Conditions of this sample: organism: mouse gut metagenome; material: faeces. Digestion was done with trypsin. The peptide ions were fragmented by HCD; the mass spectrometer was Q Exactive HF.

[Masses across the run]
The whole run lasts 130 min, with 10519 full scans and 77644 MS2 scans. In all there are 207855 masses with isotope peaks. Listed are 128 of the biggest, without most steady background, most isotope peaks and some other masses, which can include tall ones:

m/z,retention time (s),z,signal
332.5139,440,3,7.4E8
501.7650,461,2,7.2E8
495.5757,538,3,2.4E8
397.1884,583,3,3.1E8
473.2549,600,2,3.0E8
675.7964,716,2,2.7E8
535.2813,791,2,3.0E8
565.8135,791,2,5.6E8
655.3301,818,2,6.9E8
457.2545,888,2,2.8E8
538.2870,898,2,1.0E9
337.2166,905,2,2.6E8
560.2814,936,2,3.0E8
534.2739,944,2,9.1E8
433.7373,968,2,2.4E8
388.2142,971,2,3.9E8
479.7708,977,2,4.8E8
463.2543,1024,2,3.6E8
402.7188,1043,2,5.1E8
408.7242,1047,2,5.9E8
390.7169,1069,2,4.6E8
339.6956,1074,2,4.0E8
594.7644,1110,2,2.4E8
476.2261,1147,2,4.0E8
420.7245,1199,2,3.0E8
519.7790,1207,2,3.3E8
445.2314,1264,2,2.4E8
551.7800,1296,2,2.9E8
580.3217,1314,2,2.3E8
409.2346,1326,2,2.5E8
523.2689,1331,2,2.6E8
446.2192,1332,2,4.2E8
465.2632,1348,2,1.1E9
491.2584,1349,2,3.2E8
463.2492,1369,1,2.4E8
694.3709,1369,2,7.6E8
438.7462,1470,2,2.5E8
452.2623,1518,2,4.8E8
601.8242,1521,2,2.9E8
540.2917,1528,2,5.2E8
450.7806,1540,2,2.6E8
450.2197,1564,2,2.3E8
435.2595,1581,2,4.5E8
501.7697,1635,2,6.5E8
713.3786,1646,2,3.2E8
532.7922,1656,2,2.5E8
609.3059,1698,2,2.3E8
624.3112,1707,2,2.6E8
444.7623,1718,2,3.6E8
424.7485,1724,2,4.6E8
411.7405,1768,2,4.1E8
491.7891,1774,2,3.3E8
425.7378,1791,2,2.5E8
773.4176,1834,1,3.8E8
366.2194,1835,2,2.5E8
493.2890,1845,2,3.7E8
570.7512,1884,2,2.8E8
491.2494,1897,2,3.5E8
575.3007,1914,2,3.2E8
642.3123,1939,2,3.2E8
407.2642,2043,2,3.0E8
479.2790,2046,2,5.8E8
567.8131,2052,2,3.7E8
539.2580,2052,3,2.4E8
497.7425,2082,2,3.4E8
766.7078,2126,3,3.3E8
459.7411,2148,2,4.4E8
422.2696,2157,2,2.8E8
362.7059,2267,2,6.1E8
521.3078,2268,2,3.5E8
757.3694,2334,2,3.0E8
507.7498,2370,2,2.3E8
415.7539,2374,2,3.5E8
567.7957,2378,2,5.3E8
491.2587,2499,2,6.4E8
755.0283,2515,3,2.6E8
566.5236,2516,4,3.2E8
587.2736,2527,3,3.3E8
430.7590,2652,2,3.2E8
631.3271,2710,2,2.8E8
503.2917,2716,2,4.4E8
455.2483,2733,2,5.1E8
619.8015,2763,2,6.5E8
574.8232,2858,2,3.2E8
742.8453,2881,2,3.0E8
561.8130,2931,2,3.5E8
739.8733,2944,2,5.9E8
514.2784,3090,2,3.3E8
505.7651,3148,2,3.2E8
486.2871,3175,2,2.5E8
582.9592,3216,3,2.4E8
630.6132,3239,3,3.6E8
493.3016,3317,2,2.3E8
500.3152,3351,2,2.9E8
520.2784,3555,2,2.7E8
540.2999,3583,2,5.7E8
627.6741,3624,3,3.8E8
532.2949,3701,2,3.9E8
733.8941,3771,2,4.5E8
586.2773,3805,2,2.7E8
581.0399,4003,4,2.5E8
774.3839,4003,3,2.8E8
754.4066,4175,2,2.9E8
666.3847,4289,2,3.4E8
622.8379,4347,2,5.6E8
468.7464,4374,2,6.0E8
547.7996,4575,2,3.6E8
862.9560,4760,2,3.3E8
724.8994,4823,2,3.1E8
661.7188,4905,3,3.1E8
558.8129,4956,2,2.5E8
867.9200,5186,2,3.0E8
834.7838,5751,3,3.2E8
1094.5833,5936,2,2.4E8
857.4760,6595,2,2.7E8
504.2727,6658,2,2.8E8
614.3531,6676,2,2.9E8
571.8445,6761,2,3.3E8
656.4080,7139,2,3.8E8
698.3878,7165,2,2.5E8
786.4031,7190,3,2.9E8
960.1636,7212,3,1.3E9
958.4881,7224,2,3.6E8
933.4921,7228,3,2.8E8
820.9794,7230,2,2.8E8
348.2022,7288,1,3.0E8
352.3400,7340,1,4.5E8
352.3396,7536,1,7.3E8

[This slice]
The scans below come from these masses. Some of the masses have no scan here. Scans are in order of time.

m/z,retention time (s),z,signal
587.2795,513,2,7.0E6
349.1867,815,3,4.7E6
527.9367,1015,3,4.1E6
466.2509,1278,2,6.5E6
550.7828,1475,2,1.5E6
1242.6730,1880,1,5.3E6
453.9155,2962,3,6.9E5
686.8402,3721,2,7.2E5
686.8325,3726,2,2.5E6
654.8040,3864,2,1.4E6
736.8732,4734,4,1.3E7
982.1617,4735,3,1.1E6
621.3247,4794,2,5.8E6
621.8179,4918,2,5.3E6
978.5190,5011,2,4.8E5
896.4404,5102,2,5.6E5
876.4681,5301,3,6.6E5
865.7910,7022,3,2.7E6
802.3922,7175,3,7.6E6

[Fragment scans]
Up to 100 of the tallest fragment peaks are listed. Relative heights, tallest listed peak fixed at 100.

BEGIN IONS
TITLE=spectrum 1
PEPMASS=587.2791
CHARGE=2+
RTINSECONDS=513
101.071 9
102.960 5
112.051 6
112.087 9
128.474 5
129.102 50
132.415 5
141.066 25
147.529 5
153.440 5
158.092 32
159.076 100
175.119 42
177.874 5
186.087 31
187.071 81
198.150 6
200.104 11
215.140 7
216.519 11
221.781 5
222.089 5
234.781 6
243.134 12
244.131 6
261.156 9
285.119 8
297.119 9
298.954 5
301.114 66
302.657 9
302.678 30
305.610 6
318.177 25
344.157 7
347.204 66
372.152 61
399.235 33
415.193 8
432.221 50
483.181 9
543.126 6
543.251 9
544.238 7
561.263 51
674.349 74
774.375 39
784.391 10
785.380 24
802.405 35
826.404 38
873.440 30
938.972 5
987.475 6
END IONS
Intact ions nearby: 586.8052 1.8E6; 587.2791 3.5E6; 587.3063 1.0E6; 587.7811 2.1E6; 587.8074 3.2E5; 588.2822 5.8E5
Possible identities:
1. DANAQIENGNK (confidence 0.99)
Annotated peaks:
261.156	y2 +NK
318.177	y3 +G
432.221	y4 +N
561.263	y5 +E
674.349	y6 +I
802.405	y7 +Q
873.440	y8 +A
187.071	b2 +DA
301.114	b3 +N
372.152	b4 +A
129.102	y1-H2O
244.131	y2-NH3
415.193	y4-NH3
543.251	y5-H2O
544.238	y5-NH3
784.391	y7-H2O
785.380	y7-NH3
483.181	b5-NH3
159.076	a2
344.157	a4
158.092	int AN-CO
186.087	int AN
200.104	int AQ
215.140	int IE-CO
243.134	int IE
101.071	immonium Q

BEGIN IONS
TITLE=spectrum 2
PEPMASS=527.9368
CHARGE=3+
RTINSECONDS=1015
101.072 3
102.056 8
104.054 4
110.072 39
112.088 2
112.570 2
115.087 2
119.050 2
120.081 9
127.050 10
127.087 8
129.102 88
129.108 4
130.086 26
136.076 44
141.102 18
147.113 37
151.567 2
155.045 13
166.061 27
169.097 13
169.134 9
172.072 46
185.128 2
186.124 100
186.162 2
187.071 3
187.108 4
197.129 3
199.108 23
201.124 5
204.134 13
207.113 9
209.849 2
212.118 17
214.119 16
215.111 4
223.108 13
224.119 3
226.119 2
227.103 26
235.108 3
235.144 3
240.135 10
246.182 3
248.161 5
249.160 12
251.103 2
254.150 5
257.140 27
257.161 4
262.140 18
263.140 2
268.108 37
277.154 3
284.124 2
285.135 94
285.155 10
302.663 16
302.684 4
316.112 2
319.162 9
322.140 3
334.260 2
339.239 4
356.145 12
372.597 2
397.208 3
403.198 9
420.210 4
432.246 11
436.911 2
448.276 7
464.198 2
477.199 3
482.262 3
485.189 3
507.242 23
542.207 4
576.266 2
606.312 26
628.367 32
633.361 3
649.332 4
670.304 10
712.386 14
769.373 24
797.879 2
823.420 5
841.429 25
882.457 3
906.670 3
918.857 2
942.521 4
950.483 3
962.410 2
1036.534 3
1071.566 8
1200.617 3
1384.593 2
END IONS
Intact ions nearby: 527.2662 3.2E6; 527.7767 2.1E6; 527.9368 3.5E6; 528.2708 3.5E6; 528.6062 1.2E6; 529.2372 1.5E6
Possible identities:
1. FHPEEEGKPVGIDK (confidence 0.99)
Annotated peaks:
147.113	y1 +K
262.140	y2 +D
432.246	y4 +GI
628.367	y6 +PV
942.521	y9 +EGK
1071.566	y10 +E
1200.617	y11 +E
649.332	y12^2+ +P
285.135	b2 +FH
129.102	y1-H2O
130.086	y1-NH3
257.140	a2
254.150	int PVG
316.112	int EEG
356.145	int PEE
482.262	int PVGID
485.189	int PEEE
542.207	int PEEEG
670.304	int PEEEGK
102.056	immonium E
110.072	immonium H
120.081	immonium F

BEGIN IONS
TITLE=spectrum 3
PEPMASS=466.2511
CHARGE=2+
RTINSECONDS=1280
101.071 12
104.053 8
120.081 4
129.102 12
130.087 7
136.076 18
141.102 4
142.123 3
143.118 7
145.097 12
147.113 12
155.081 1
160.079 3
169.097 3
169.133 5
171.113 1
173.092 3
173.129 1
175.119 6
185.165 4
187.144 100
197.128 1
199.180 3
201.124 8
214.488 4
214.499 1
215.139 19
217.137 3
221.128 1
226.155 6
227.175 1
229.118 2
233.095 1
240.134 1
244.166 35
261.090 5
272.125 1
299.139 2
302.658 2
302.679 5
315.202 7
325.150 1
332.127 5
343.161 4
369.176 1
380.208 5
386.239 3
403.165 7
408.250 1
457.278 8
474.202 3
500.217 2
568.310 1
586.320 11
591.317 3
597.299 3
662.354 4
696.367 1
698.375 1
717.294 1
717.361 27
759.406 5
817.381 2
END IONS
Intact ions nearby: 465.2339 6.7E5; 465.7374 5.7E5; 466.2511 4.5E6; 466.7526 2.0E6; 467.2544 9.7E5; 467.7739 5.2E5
Possible identities:
1. TLMEAAAPK (confidence 0.99)
Annotated peaks:
147.113	y1 +K
244.166	y2 +P
315.202	y3 +A
386.239	y4 +A
457.278	y5 +A
586.320	y6 +E
717.361	y7 +M
215.139	b2 +TL
129.102	y1-H2O
130.087	y1-NH3
226.155	y2-H2O
568.310	y6-H2O
197.128	b2-H2O
187.144	a2
141.102	int AP-CO
169.097	int AP
233.095	int ME-CO
240.134	int AAP
261.090	int ME
272.125	int EAA
332.127	int MEA
343.161	int EAAA
403.165	int MEAA
104.053	immonium M

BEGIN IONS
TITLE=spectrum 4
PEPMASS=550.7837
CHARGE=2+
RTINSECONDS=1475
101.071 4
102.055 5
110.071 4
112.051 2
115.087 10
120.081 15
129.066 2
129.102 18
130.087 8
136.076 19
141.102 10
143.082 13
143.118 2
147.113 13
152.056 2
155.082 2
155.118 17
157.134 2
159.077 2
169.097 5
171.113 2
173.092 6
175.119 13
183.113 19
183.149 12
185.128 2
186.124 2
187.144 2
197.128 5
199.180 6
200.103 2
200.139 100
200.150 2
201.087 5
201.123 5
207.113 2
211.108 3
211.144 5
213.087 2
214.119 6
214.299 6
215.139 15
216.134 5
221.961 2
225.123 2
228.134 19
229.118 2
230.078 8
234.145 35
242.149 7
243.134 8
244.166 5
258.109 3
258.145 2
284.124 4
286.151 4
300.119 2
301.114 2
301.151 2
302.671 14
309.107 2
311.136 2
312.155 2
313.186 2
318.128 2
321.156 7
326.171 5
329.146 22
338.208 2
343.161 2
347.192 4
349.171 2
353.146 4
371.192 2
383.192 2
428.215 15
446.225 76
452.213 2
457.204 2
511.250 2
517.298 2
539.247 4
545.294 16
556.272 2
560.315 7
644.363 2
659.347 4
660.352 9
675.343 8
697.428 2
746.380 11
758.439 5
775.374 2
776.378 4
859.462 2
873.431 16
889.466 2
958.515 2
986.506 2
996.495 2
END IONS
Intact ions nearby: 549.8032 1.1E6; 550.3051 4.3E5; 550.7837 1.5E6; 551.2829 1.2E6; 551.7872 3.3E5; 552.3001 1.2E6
Possible identities:
1. NIDNVVPDSK (confidence 0.99)
Annotated peaks:
147.113	y1 +K
234.145	y2 +S
349.171	y3 +D
446.225	y4 +P
545.294	y5 +V
644.363	y6 +V
873.431	y8 +DN
228.134	b2 +NI
343.161	b3 +D
457.204	b4 +N
556.272	b5 +V
129.102	y1-H2O
130.087	y1-NH3
216.134	y2-H2O
428.215	y4-H2O
371.192	y7-NH3^2+
211.108	b2-NH3
539.247	b5-NH3
200.139	a2
186.124	int NV-CO
197.128	int VP
201.123	int ID-CO
213.087	int PD
214.119	int NV
229.118	int ID
230.078	int DN
300.119	int PDS
312.155	int VPD
313.186	int NVV
329.146	int DNV

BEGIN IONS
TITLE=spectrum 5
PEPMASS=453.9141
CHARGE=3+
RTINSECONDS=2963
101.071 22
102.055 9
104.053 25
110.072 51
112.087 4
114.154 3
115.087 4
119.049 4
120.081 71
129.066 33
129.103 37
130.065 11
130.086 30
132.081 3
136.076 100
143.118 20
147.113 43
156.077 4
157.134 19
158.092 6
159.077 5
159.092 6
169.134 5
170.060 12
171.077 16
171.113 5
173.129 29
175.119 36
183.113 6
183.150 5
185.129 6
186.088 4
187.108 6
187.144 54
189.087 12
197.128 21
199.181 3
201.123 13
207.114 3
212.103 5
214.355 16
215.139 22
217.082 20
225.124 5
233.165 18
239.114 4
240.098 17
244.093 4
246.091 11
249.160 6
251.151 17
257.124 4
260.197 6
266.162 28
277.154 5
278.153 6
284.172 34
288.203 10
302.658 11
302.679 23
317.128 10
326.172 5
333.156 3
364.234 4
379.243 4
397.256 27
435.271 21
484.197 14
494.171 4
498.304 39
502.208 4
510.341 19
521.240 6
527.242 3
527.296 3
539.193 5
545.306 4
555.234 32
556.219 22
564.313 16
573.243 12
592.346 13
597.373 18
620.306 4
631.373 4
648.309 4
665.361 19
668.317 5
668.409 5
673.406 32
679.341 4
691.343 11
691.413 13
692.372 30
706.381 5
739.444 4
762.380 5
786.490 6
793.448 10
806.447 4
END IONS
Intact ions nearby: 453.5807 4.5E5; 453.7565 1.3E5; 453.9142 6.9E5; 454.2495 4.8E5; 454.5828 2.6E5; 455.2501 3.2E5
Possible identities:
1. QQMNALYIIHK picked at isotope +1 (confidence 0.99)
Annotated peaks:
147.113	y1 +K
284.172	y2 +H
397.256	y3 +I
510.341	y4 +I
673.406	y5 +Y
786.490	y6 +L
257.124	b2 +QQ
502.208	b4 +MN
573.243	b5 +A
129.103	y1-H2O
130.086	y1-NH3
266.162	y2-H2O
379.243	y3-H2O
239.114	b2-H2O
240.098	b2-NH3
484.197	b4-H2O
555.234	b5-H2O
556.219	b5-NH3
668.317	b6-H2O
101.071	a1
317.128	int MNA
364.234	int IIH
527.296	int YIIH
104.053	immonium M
110.072	immonium H
136.076	immonium Y

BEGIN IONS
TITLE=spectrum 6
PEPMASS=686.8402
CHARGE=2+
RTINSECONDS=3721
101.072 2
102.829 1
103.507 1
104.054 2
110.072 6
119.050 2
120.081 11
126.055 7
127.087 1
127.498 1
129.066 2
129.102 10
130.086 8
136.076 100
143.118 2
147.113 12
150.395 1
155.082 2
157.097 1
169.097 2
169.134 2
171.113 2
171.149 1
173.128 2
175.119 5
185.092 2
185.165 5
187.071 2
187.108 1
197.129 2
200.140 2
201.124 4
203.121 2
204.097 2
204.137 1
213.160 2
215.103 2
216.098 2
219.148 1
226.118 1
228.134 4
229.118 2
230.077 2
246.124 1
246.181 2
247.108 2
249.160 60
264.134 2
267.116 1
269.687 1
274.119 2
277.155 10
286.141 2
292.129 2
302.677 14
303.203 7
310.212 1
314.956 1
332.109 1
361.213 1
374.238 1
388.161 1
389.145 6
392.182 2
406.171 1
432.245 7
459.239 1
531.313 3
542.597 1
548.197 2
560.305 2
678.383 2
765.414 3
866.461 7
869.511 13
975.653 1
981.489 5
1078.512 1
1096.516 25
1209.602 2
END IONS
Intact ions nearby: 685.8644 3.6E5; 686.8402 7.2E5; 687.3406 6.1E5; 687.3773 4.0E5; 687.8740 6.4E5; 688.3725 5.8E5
Possible identities:
1. YLDDTSFVEGVK (confidence 0.99)
Annotated peaks:
147.113	y1 +K
246.181	y2 +V
303.203	y3 +G
432.245	y4 +E
531.313	y5 +V
678.383	y6 +F
765.414	y7 +S
866.461	y8 +T
981.489	y9 +D
1096.516	y10 +D
1209.602	y11 +L
277.155	b2 +YL
392.182	b3 +D
129.102	y1-H2O
130.086	y1-NH3
1078.512	y10-H2O
249.160	a2
157.097	int GV
187.071	int EG
201.124	int LD-CO
229.118	int LD
286.141	int VEG
332.109	int DDT
120.081	immonium F
136.076	immonium Y

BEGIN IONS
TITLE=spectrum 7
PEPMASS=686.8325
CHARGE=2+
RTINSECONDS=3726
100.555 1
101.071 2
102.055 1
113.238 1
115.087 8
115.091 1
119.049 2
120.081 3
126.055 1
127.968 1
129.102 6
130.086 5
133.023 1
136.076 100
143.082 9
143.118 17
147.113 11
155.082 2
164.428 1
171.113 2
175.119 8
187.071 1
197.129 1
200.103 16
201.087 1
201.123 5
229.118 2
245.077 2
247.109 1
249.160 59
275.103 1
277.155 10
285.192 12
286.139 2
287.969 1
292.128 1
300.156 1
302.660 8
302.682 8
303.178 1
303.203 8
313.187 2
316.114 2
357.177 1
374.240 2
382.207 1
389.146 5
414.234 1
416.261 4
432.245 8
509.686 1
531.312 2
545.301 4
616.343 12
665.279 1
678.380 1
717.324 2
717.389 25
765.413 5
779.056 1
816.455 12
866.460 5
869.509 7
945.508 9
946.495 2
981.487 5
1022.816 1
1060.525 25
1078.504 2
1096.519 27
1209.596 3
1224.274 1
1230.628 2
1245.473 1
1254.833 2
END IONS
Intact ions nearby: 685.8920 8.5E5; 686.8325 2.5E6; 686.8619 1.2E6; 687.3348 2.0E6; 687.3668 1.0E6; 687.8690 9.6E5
The same precursor as scan 6 and at about the same time. Shared peaks include scan 6's y4, y5, y6, y7, y8, y9, y10 and y11.
Possible identities:
1. YLDDTSFVEGVK (confidence 0.90)
Annotated peaks:
147.113	y1 +K
303.203	y3 +GV
432.245	y4 +E
531.312	y5 +V
678.380	y6 +F
765.413	y7 +S
866.460	y8 +T
981.487	y9 +D
1096.519	y10 +D
1209.596	y11 +L
277.155	b2 +YL
129.102	y1-H2O
130.086	y1-NH3
285.192	y3-H2O
414.234	y4-H2O
1078.504	y10-H2O
249.160	a2
187.071	int EG
201.123	int LD-CO
229.118	int LD
286.139	int VEG
102.055	immonium E
120.081	immonium F
136.076	immonium Y

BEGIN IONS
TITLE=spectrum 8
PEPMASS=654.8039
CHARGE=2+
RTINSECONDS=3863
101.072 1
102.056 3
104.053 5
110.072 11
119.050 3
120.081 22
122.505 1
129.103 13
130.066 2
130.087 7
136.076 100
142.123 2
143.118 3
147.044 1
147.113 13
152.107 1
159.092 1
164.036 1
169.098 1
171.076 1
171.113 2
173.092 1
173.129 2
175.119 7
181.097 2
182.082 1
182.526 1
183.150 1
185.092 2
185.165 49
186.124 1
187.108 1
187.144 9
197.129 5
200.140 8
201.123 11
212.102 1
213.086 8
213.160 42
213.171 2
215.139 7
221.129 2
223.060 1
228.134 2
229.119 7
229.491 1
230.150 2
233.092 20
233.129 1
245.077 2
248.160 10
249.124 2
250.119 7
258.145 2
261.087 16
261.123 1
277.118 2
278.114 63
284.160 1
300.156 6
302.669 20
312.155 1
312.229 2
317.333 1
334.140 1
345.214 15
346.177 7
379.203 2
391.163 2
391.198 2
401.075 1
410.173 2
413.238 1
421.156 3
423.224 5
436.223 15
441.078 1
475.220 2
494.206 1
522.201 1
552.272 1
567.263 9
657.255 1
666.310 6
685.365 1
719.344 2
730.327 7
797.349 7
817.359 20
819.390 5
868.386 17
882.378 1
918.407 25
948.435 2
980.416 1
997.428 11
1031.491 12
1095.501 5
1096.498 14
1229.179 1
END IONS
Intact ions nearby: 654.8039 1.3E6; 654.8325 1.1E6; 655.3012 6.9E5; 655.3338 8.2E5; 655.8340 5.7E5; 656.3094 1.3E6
Possible identities:
1. YNITSYMGMTK (confidence 0.99)
Annotated peaks:
147.113	y1 +K
248.160	y2 +T
379.203	y3 +M
436.223	y4 +G
567.263	y5 +M
730.327	y6 +Y
817.359	y7 +S
918.407	y8 +T
1031.491	y9 +I
278.114	b2 +YN
391.198	b3 +I
129.103	y1-H2O
130.087	y1-NH3
230.150	y2-H2O
261.087	b2-NH3
475.220	b4-NH3
250.119	a2
187.144	int IT-CO
197.129	int IT-H2O
200.140	int NI-CO
215.139	int IT
228.134	int NI
421.156	int MGMT
104.053	immonium M
136.076	immonium Y

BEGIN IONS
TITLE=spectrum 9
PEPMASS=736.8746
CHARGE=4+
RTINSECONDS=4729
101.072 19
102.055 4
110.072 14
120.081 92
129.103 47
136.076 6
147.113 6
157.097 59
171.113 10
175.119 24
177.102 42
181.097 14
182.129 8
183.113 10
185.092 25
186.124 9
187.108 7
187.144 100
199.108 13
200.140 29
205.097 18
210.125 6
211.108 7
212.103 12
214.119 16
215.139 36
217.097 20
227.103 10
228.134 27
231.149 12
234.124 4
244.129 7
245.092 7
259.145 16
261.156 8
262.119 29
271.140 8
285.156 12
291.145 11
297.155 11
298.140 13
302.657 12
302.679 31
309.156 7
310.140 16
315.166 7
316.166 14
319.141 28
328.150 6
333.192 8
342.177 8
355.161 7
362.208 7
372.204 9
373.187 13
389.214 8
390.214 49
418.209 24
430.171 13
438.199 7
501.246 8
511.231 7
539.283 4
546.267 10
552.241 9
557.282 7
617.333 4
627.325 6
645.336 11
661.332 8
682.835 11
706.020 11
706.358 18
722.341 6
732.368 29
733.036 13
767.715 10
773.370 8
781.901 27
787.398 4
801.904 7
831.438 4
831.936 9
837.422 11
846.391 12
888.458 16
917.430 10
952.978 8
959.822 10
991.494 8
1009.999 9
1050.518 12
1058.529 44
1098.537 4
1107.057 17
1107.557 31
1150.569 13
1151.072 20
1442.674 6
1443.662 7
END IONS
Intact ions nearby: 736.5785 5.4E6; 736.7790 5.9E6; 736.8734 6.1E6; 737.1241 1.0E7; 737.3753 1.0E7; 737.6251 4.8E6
Possible identities:
1. GFGGVQVSPPNENVVVHNPSRPWWER (confidence 0.99)
Annotated peaks:
175.119	y1 +R
773.370	y5
557.282	y8^2+ +PSR
682.835	y10^2+ +HN
781.901	y12^2+ +VV
831.438	y13^2+ +V
888.458	y14^2+ +N
952.978	y15^2+ +E
1009.999	y16^2+ +N
1058.529	y17^2+ +P
706.020	y17^3+
1107.057	y18^2+ +P
1150.569	y19^2+ +S
205.097	b2 +GF
262.119	b3 +G
319.141	b4 +G
418.209	b5 +V
546.267	b6 +Q
645.336	b7 +V
732.368	b8 +S
1098.537	y18-NH3^2+
627.325	b7-H2O
177.102	a2
234.124	a3
291.145	a4
390.214	a5
214.119	int GGV
285.156	int GVQ
297.155	int QVS-H2O
309.156	int PPN
315.166	int QVS
342.177	int GGVQ
438.199	int PPNE
552.241	int PPNEN
101.072	immonium Q
102.055	immonium E
110.072	immonium H
120.081	immonium F
706.358	y17^3+ iso1
1107.557	y18^2+ iso1
1151.072	y19^2+ iso1

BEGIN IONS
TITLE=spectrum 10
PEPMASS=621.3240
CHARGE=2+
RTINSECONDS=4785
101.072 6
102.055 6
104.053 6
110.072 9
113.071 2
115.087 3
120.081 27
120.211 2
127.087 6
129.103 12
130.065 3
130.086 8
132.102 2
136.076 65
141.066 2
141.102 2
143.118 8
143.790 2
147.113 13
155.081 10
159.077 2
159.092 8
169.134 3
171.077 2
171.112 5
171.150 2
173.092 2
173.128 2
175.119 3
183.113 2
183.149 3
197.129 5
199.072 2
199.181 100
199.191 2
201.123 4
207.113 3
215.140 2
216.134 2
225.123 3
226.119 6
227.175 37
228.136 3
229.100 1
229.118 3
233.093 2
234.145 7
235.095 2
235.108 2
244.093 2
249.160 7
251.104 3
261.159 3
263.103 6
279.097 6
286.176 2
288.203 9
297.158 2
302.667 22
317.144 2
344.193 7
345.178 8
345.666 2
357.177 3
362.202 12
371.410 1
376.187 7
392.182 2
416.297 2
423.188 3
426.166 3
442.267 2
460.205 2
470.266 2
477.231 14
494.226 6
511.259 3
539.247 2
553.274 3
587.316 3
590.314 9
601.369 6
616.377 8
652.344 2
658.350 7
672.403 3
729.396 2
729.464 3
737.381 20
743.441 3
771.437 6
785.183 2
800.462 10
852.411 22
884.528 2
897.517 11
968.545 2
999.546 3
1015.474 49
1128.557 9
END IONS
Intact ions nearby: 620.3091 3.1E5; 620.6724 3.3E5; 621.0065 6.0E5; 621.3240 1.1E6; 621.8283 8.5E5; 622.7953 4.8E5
Possible identities:
1. ILYDFLDQSK (confidence 0.99)
Annotated peaks:
147.113	y1 +K
234.145	y2 +S
362.202	y3 +Q
477.231	y4 +D
590.314	y5 +L
737.381	y6 +F
852.411	y7 +D
1015.474	y8 +Y
1128.557	y9 +L
227.175	b2 +IL
129.103	y1-H2O
130.086	y1-NH3
216.134	y2-H2O
344.193	y3-H2O
345.178	y3-NH3
460.205	y4-NH3
199.181	a2
201.123	int LD-CO
229.118	int LD
235.108	int DF-CO
244.093	int DQ
251.104	int YD-CO
261.159	int FL
263.103	int DF
279.097	int YD
357.177	int LDQ
376.187	int DFL
392.182	int LYD
426.166	int YDF
539.247	int LYDF
101.072	immonium Q
120.081	immonium F
136.076	immonium Y

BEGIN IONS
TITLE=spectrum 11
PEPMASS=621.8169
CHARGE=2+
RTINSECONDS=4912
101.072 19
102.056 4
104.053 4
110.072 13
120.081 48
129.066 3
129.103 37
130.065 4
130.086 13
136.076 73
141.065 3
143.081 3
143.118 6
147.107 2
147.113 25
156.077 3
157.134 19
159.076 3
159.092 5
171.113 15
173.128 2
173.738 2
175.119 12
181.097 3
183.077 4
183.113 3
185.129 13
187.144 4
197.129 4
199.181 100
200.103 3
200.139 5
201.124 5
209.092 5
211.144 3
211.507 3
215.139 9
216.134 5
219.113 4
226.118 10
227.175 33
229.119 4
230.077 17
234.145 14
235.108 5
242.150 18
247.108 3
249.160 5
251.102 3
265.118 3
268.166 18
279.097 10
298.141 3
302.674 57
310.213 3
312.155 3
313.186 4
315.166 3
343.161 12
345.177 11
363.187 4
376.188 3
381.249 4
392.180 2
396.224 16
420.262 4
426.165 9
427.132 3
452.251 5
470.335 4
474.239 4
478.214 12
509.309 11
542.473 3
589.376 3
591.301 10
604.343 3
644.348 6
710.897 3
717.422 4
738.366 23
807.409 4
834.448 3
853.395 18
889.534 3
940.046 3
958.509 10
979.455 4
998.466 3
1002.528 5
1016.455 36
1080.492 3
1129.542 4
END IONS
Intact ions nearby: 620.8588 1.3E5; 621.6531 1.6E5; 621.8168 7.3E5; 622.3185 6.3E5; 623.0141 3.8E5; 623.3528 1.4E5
Relative to scan 10, the neutral mass is about 0.99 Da heavier. The peaks in common include scan 10's b2, y1 and y2. Moved by the same mass: that scan's y3 to 363.187, y4 to 478.214, y5 to 591.301, y6 to 738.366, y7 to 853.395.
Possible identities:
1. ILYDFLDQ(+0.98)SK (confidence 0.99)
Annotated peaks:
147.113	y1 +K
234.145	y2 +S
363.187	y3 +Q(+0.98)
478.214	y4 +D
591.301	y5 +L
738.366	y6 +F
853.395	y7 +D
1016.455	y8 +Y
1129.542	y9 +L
227.175	b2 +IL
129.103	y1-H2O
130.086	y1-NH3
216.134	y2-H2O
345.177	y3-H2O
199.181	a2
201.124	int LD-CO
229.119	int LD
251.102	int YD-CO
279.097	int YD
376.188	int DFL
392.180	int LYD
426.165	int YDF
120.081	immonium F
136.076	immonium Y

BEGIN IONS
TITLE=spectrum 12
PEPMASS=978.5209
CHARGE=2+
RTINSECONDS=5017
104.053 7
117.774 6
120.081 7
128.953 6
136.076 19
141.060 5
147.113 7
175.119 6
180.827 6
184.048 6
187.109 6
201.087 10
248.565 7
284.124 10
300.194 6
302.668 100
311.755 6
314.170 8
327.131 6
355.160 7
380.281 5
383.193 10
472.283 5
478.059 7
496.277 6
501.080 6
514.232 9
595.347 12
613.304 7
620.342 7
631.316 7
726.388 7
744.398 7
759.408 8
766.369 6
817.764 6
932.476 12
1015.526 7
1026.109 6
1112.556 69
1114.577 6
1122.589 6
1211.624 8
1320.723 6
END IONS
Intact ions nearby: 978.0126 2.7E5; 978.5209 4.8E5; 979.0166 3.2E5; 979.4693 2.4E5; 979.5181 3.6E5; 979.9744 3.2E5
Possible identities:
1. EAIVSLMVPQEPDQVATK picked at isotope +1 (confidence 0.80)
Annotated peaks:
147.113	y1 +K
1015.526	y9
1112.556	y10 +P
1211.624	y11 +V
201.087	b2 +EA
314.170	b3 +I
744.398	b7
595.347	b6-H2O
726.388	b7-H2O
300.194	int IVS
355.160	int PQE
104.053	immonium M

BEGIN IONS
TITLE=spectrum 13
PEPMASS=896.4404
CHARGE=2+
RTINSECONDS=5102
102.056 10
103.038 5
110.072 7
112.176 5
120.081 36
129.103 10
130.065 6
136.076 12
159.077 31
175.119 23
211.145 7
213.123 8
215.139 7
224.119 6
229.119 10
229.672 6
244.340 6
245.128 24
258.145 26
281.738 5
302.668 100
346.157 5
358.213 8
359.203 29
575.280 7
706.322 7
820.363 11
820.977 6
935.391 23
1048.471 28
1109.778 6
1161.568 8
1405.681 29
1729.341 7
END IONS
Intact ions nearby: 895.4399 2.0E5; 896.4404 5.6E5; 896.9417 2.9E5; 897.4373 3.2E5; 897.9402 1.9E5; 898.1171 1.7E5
Possible identities:
1. SAVEPFILDNMSEPSR (confidence 0.90)
Annotated peaks:
175.119	y1 +R
359.203	y3 +PS
575.280	y5 +SE
706.322	y6 +M
820.363	y7 +N
935.391	y8 +D
1048.471	y9 +L
1161.568	y10 +I
1405.681	y12 +PF
159.077	b2 +SA
258.145	b3 +V
245.128	y2-NH3
229.119	int VE
358.213	int PFI
102.056	immonium E
120.081	immonium F

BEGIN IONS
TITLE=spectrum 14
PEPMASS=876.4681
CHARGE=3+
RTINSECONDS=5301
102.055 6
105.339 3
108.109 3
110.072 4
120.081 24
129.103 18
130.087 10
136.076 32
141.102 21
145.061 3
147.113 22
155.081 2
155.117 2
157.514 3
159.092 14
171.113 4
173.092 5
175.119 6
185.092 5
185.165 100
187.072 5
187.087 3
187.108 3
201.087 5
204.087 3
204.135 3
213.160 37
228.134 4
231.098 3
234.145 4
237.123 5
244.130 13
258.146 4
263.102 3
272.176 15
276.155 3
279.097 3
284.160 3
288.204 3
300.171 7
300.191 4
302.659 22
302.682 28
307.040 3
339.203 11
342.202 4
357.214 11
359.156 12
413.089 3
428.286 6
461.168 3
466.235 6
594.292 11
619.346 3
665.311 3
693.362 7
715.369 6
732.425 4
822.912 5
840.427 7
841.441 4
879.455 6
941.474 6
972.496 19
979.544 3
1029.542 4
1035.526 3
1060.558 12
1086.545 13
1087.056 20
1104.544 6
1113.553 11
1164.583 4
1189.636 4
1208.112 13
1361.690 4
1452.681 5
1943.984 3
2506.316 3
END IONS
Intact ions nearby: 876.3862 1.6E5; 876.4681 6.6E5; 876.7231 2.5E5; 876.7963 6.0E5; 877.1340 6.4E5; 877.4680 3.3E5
Possible identities:
1. LVSGVDIWLNTPTRPLEASGTSGEK (confidence 0.90)
Annotated peaks:
147.113	y1 +K
276.155	y2 +E
665.311	y7
715.369	y14^2+
822.912	y16^2+ +NT
879.455	y17^2+ +L
1943.984	y18 +W
972.496	y18^2+
1086.545	y20^2+ +DI
1164.583	y22^2+ +GV
1208.112	y23^2+ +S
213.160	b2 +LV
300.191	b3 +S
357.214	b4 +G
129.103	y1-H2O
130.087	y1-NH3
258.146	y2-H2O
339.203	b4-H2O
185.165	a2
145.061	int SG
173.092	int EA-CO
187.072	int GE
187.108	int VS
201.087	int EA
228.134	int LN
244.130	int VSG
272.176	int IW-CO
300.171	int IW
359.156	int SGVD
102.055	immonium E
159.092	immonium W
1087.056	y20^2+ iso1

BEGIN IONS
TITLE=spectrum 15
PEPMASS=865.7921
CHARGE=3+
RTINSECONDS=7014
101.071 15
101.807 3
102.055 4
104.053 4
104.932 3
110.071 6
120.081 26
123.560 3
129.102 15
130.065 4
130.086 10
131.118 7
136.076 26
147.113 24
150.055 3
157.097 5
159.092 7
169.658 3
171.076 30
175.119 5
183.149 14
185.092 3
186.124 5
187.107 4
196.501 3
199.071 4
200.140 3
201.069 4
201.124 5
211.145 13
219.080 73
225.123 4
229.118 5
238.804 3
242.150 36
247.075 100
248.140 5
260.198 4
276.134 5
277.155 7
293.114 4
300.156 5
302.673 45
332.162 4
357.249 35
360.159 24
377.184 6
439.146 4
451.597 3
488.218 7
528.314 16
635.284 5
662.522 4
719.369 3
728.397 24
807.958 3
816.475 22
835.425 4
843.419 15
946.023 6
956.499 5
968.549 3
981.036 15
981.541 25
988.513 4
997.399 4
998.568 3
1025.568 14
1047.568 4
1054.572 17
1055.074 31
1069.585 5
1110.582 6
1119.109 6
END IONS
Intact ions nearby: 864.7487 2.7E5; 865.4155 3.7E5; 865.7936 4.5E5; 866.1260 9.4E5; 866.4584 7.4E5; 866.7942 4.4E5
Possible identities:
1. DMLQFAEEPRPIVILDAEGNPLK (confidence 0.99)
Annotated peaks:
147.113	y1 +K
260.198	y2 +L
357.249	y3 +P
528.314	y5 +GN
728.397	y7 +AE
843.419	y8 +D
956.499	y9 +L
1069.585	y10 +I
816.475	y15^2+
981.036	y18^2+ +AEE
1054.572	y19^2+ +F
247.075	b2 +DM
360.159	b3 +L
488.218	b4 +Q
635.284	b5 +F
129.102	y1-H2O
130.086	y1-NH3
807.958	y15-NH3^2+
219.080	a2
332.162	a3
183.149	int PI-CO
201.124	int LD-CO
211.145	int PI
229.118	int LD
242.150	int LQ
248.140	int QF-CO
276.134	int QF
300.156	int LDA
101.071	immonium Q
102.055	immonium E
104.053	immonium M
120.081	immonium F
981.541	y18^2+ iso1
1055.074	y19^2+ iso1

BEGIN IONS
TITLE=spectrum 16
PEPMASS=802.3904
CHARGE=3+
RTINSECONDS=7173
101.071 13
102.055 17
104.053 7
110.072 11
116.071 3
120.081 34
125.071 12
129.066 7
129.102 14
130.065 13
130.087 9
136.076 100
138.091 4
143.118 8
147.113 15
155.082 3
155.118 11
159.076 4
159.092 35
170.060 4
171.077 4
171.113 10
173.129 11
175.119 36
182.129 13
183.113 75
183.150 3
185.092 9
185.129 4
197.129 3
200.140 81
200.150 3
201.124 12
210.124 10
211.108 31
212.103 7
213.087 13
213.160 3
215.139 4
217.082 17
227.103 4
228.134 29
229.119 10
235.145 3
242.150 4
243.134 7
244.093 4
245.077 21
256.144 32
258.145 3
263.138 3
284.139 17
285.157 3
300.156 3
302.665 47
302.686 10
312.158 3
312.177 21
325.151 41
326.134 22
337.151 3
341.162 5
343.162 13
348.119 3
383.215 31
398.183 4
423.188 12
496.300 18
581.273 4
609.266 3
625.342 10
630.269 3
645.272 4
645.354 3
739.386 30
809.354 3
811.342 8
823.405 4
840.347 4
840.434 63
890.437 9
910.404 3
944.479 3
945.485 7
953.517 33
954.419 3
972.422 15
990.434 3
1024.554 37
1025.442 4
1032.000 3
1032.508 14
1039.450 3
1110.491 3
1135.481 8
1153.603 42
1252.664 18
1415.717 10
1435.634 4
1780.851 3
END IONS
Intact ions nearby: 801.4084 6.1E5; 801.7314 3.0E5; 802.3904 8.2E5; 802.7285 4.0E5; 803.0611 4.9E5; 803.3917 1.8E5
Possible identities:
1. QVDPWGGSYYVEALTNEIAHR (confidence 0.99)
Annotated peaks:
175.119	y1 +R
312.177	y2 +H
383.215	y3 +A
496.300	y4 +I
625.342	y5 +E
739.386	y6 +N
840.434	y7 +T
953.517	y8 +L
1024.554	y9 +A
1153.603	y10 +E
1252.664	y11 +V
1415.717	y12 +Y
890.437	y16^2+
1032.000	y18^2+ +PW
228.134	b2 +QV
343.162	b3 +D
990.434	b9
823.405	y7-NH3
210.124	b2-H2O
211.108	b2-NH3
325.151	b3-H2O
326.134	b3-NH3
423.188	b4-NH3
609.266	b5-NH3
809.354	b8-H2O
972.422	b9-H2O
1135.481	b10-H2O
101.071	a1
200.140	a2
185.092	int DP-CO
185.129	int AL
197.129	int LT-H2O
201.124	int VE-CO
213.087	int DP
215.139	int LT
229.119	int VE
235.145	int YV-CO
243.134	int EI
244.093	int NE
256.144	int PW-CO
263.138	int YV
284.139	int PW
300.156	int VEA
312.158	int VDP
341.162	int PWG
398.183	int PWGG
102.055	immonium E
110.072	immonium H
136.076	immonium Y
159.092	immonium W

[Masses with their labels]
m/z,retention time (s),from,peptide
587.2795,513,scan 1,DANAQIENGNK
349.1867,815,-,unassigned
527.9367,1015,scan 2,FHPEEEGKPVGIDK
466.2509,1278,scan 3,TLMEAAAPK
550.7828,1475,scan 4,NIDNVVPDSK
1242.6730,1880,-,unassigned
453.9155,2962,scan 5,QQMNALYIIHK picked at isotope +1
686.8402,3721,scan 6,YLDDTSFVEGVK
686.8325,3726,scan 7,YLDDTSFVEGVK
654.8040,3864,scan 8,YNITSYMGMTK
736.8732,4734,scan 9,GFGGVQVSPPNENVVVHNPSRPWWER
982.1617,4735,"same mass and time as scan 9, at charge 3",GFGGVQVSPPNENVVVHNPSRPWWER
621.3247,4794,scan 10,ILYDFLDQSK
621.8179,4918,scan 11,ILYDFLDQ(+0.98)SK
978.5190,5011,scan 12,EAIVSLMVPQEPDQVATK picked at isotope +1 (uncertain)
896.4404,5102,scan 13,SAVEPFILDNMSEPSR
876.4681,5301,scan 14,LVSGVDIWLNTPTRPLEASGTSGEK
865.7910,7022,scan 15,DMLQFAEEPRPIVILDAEGNPLK
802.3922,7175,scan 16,QVDPWGGSYYVEALTNEIAHR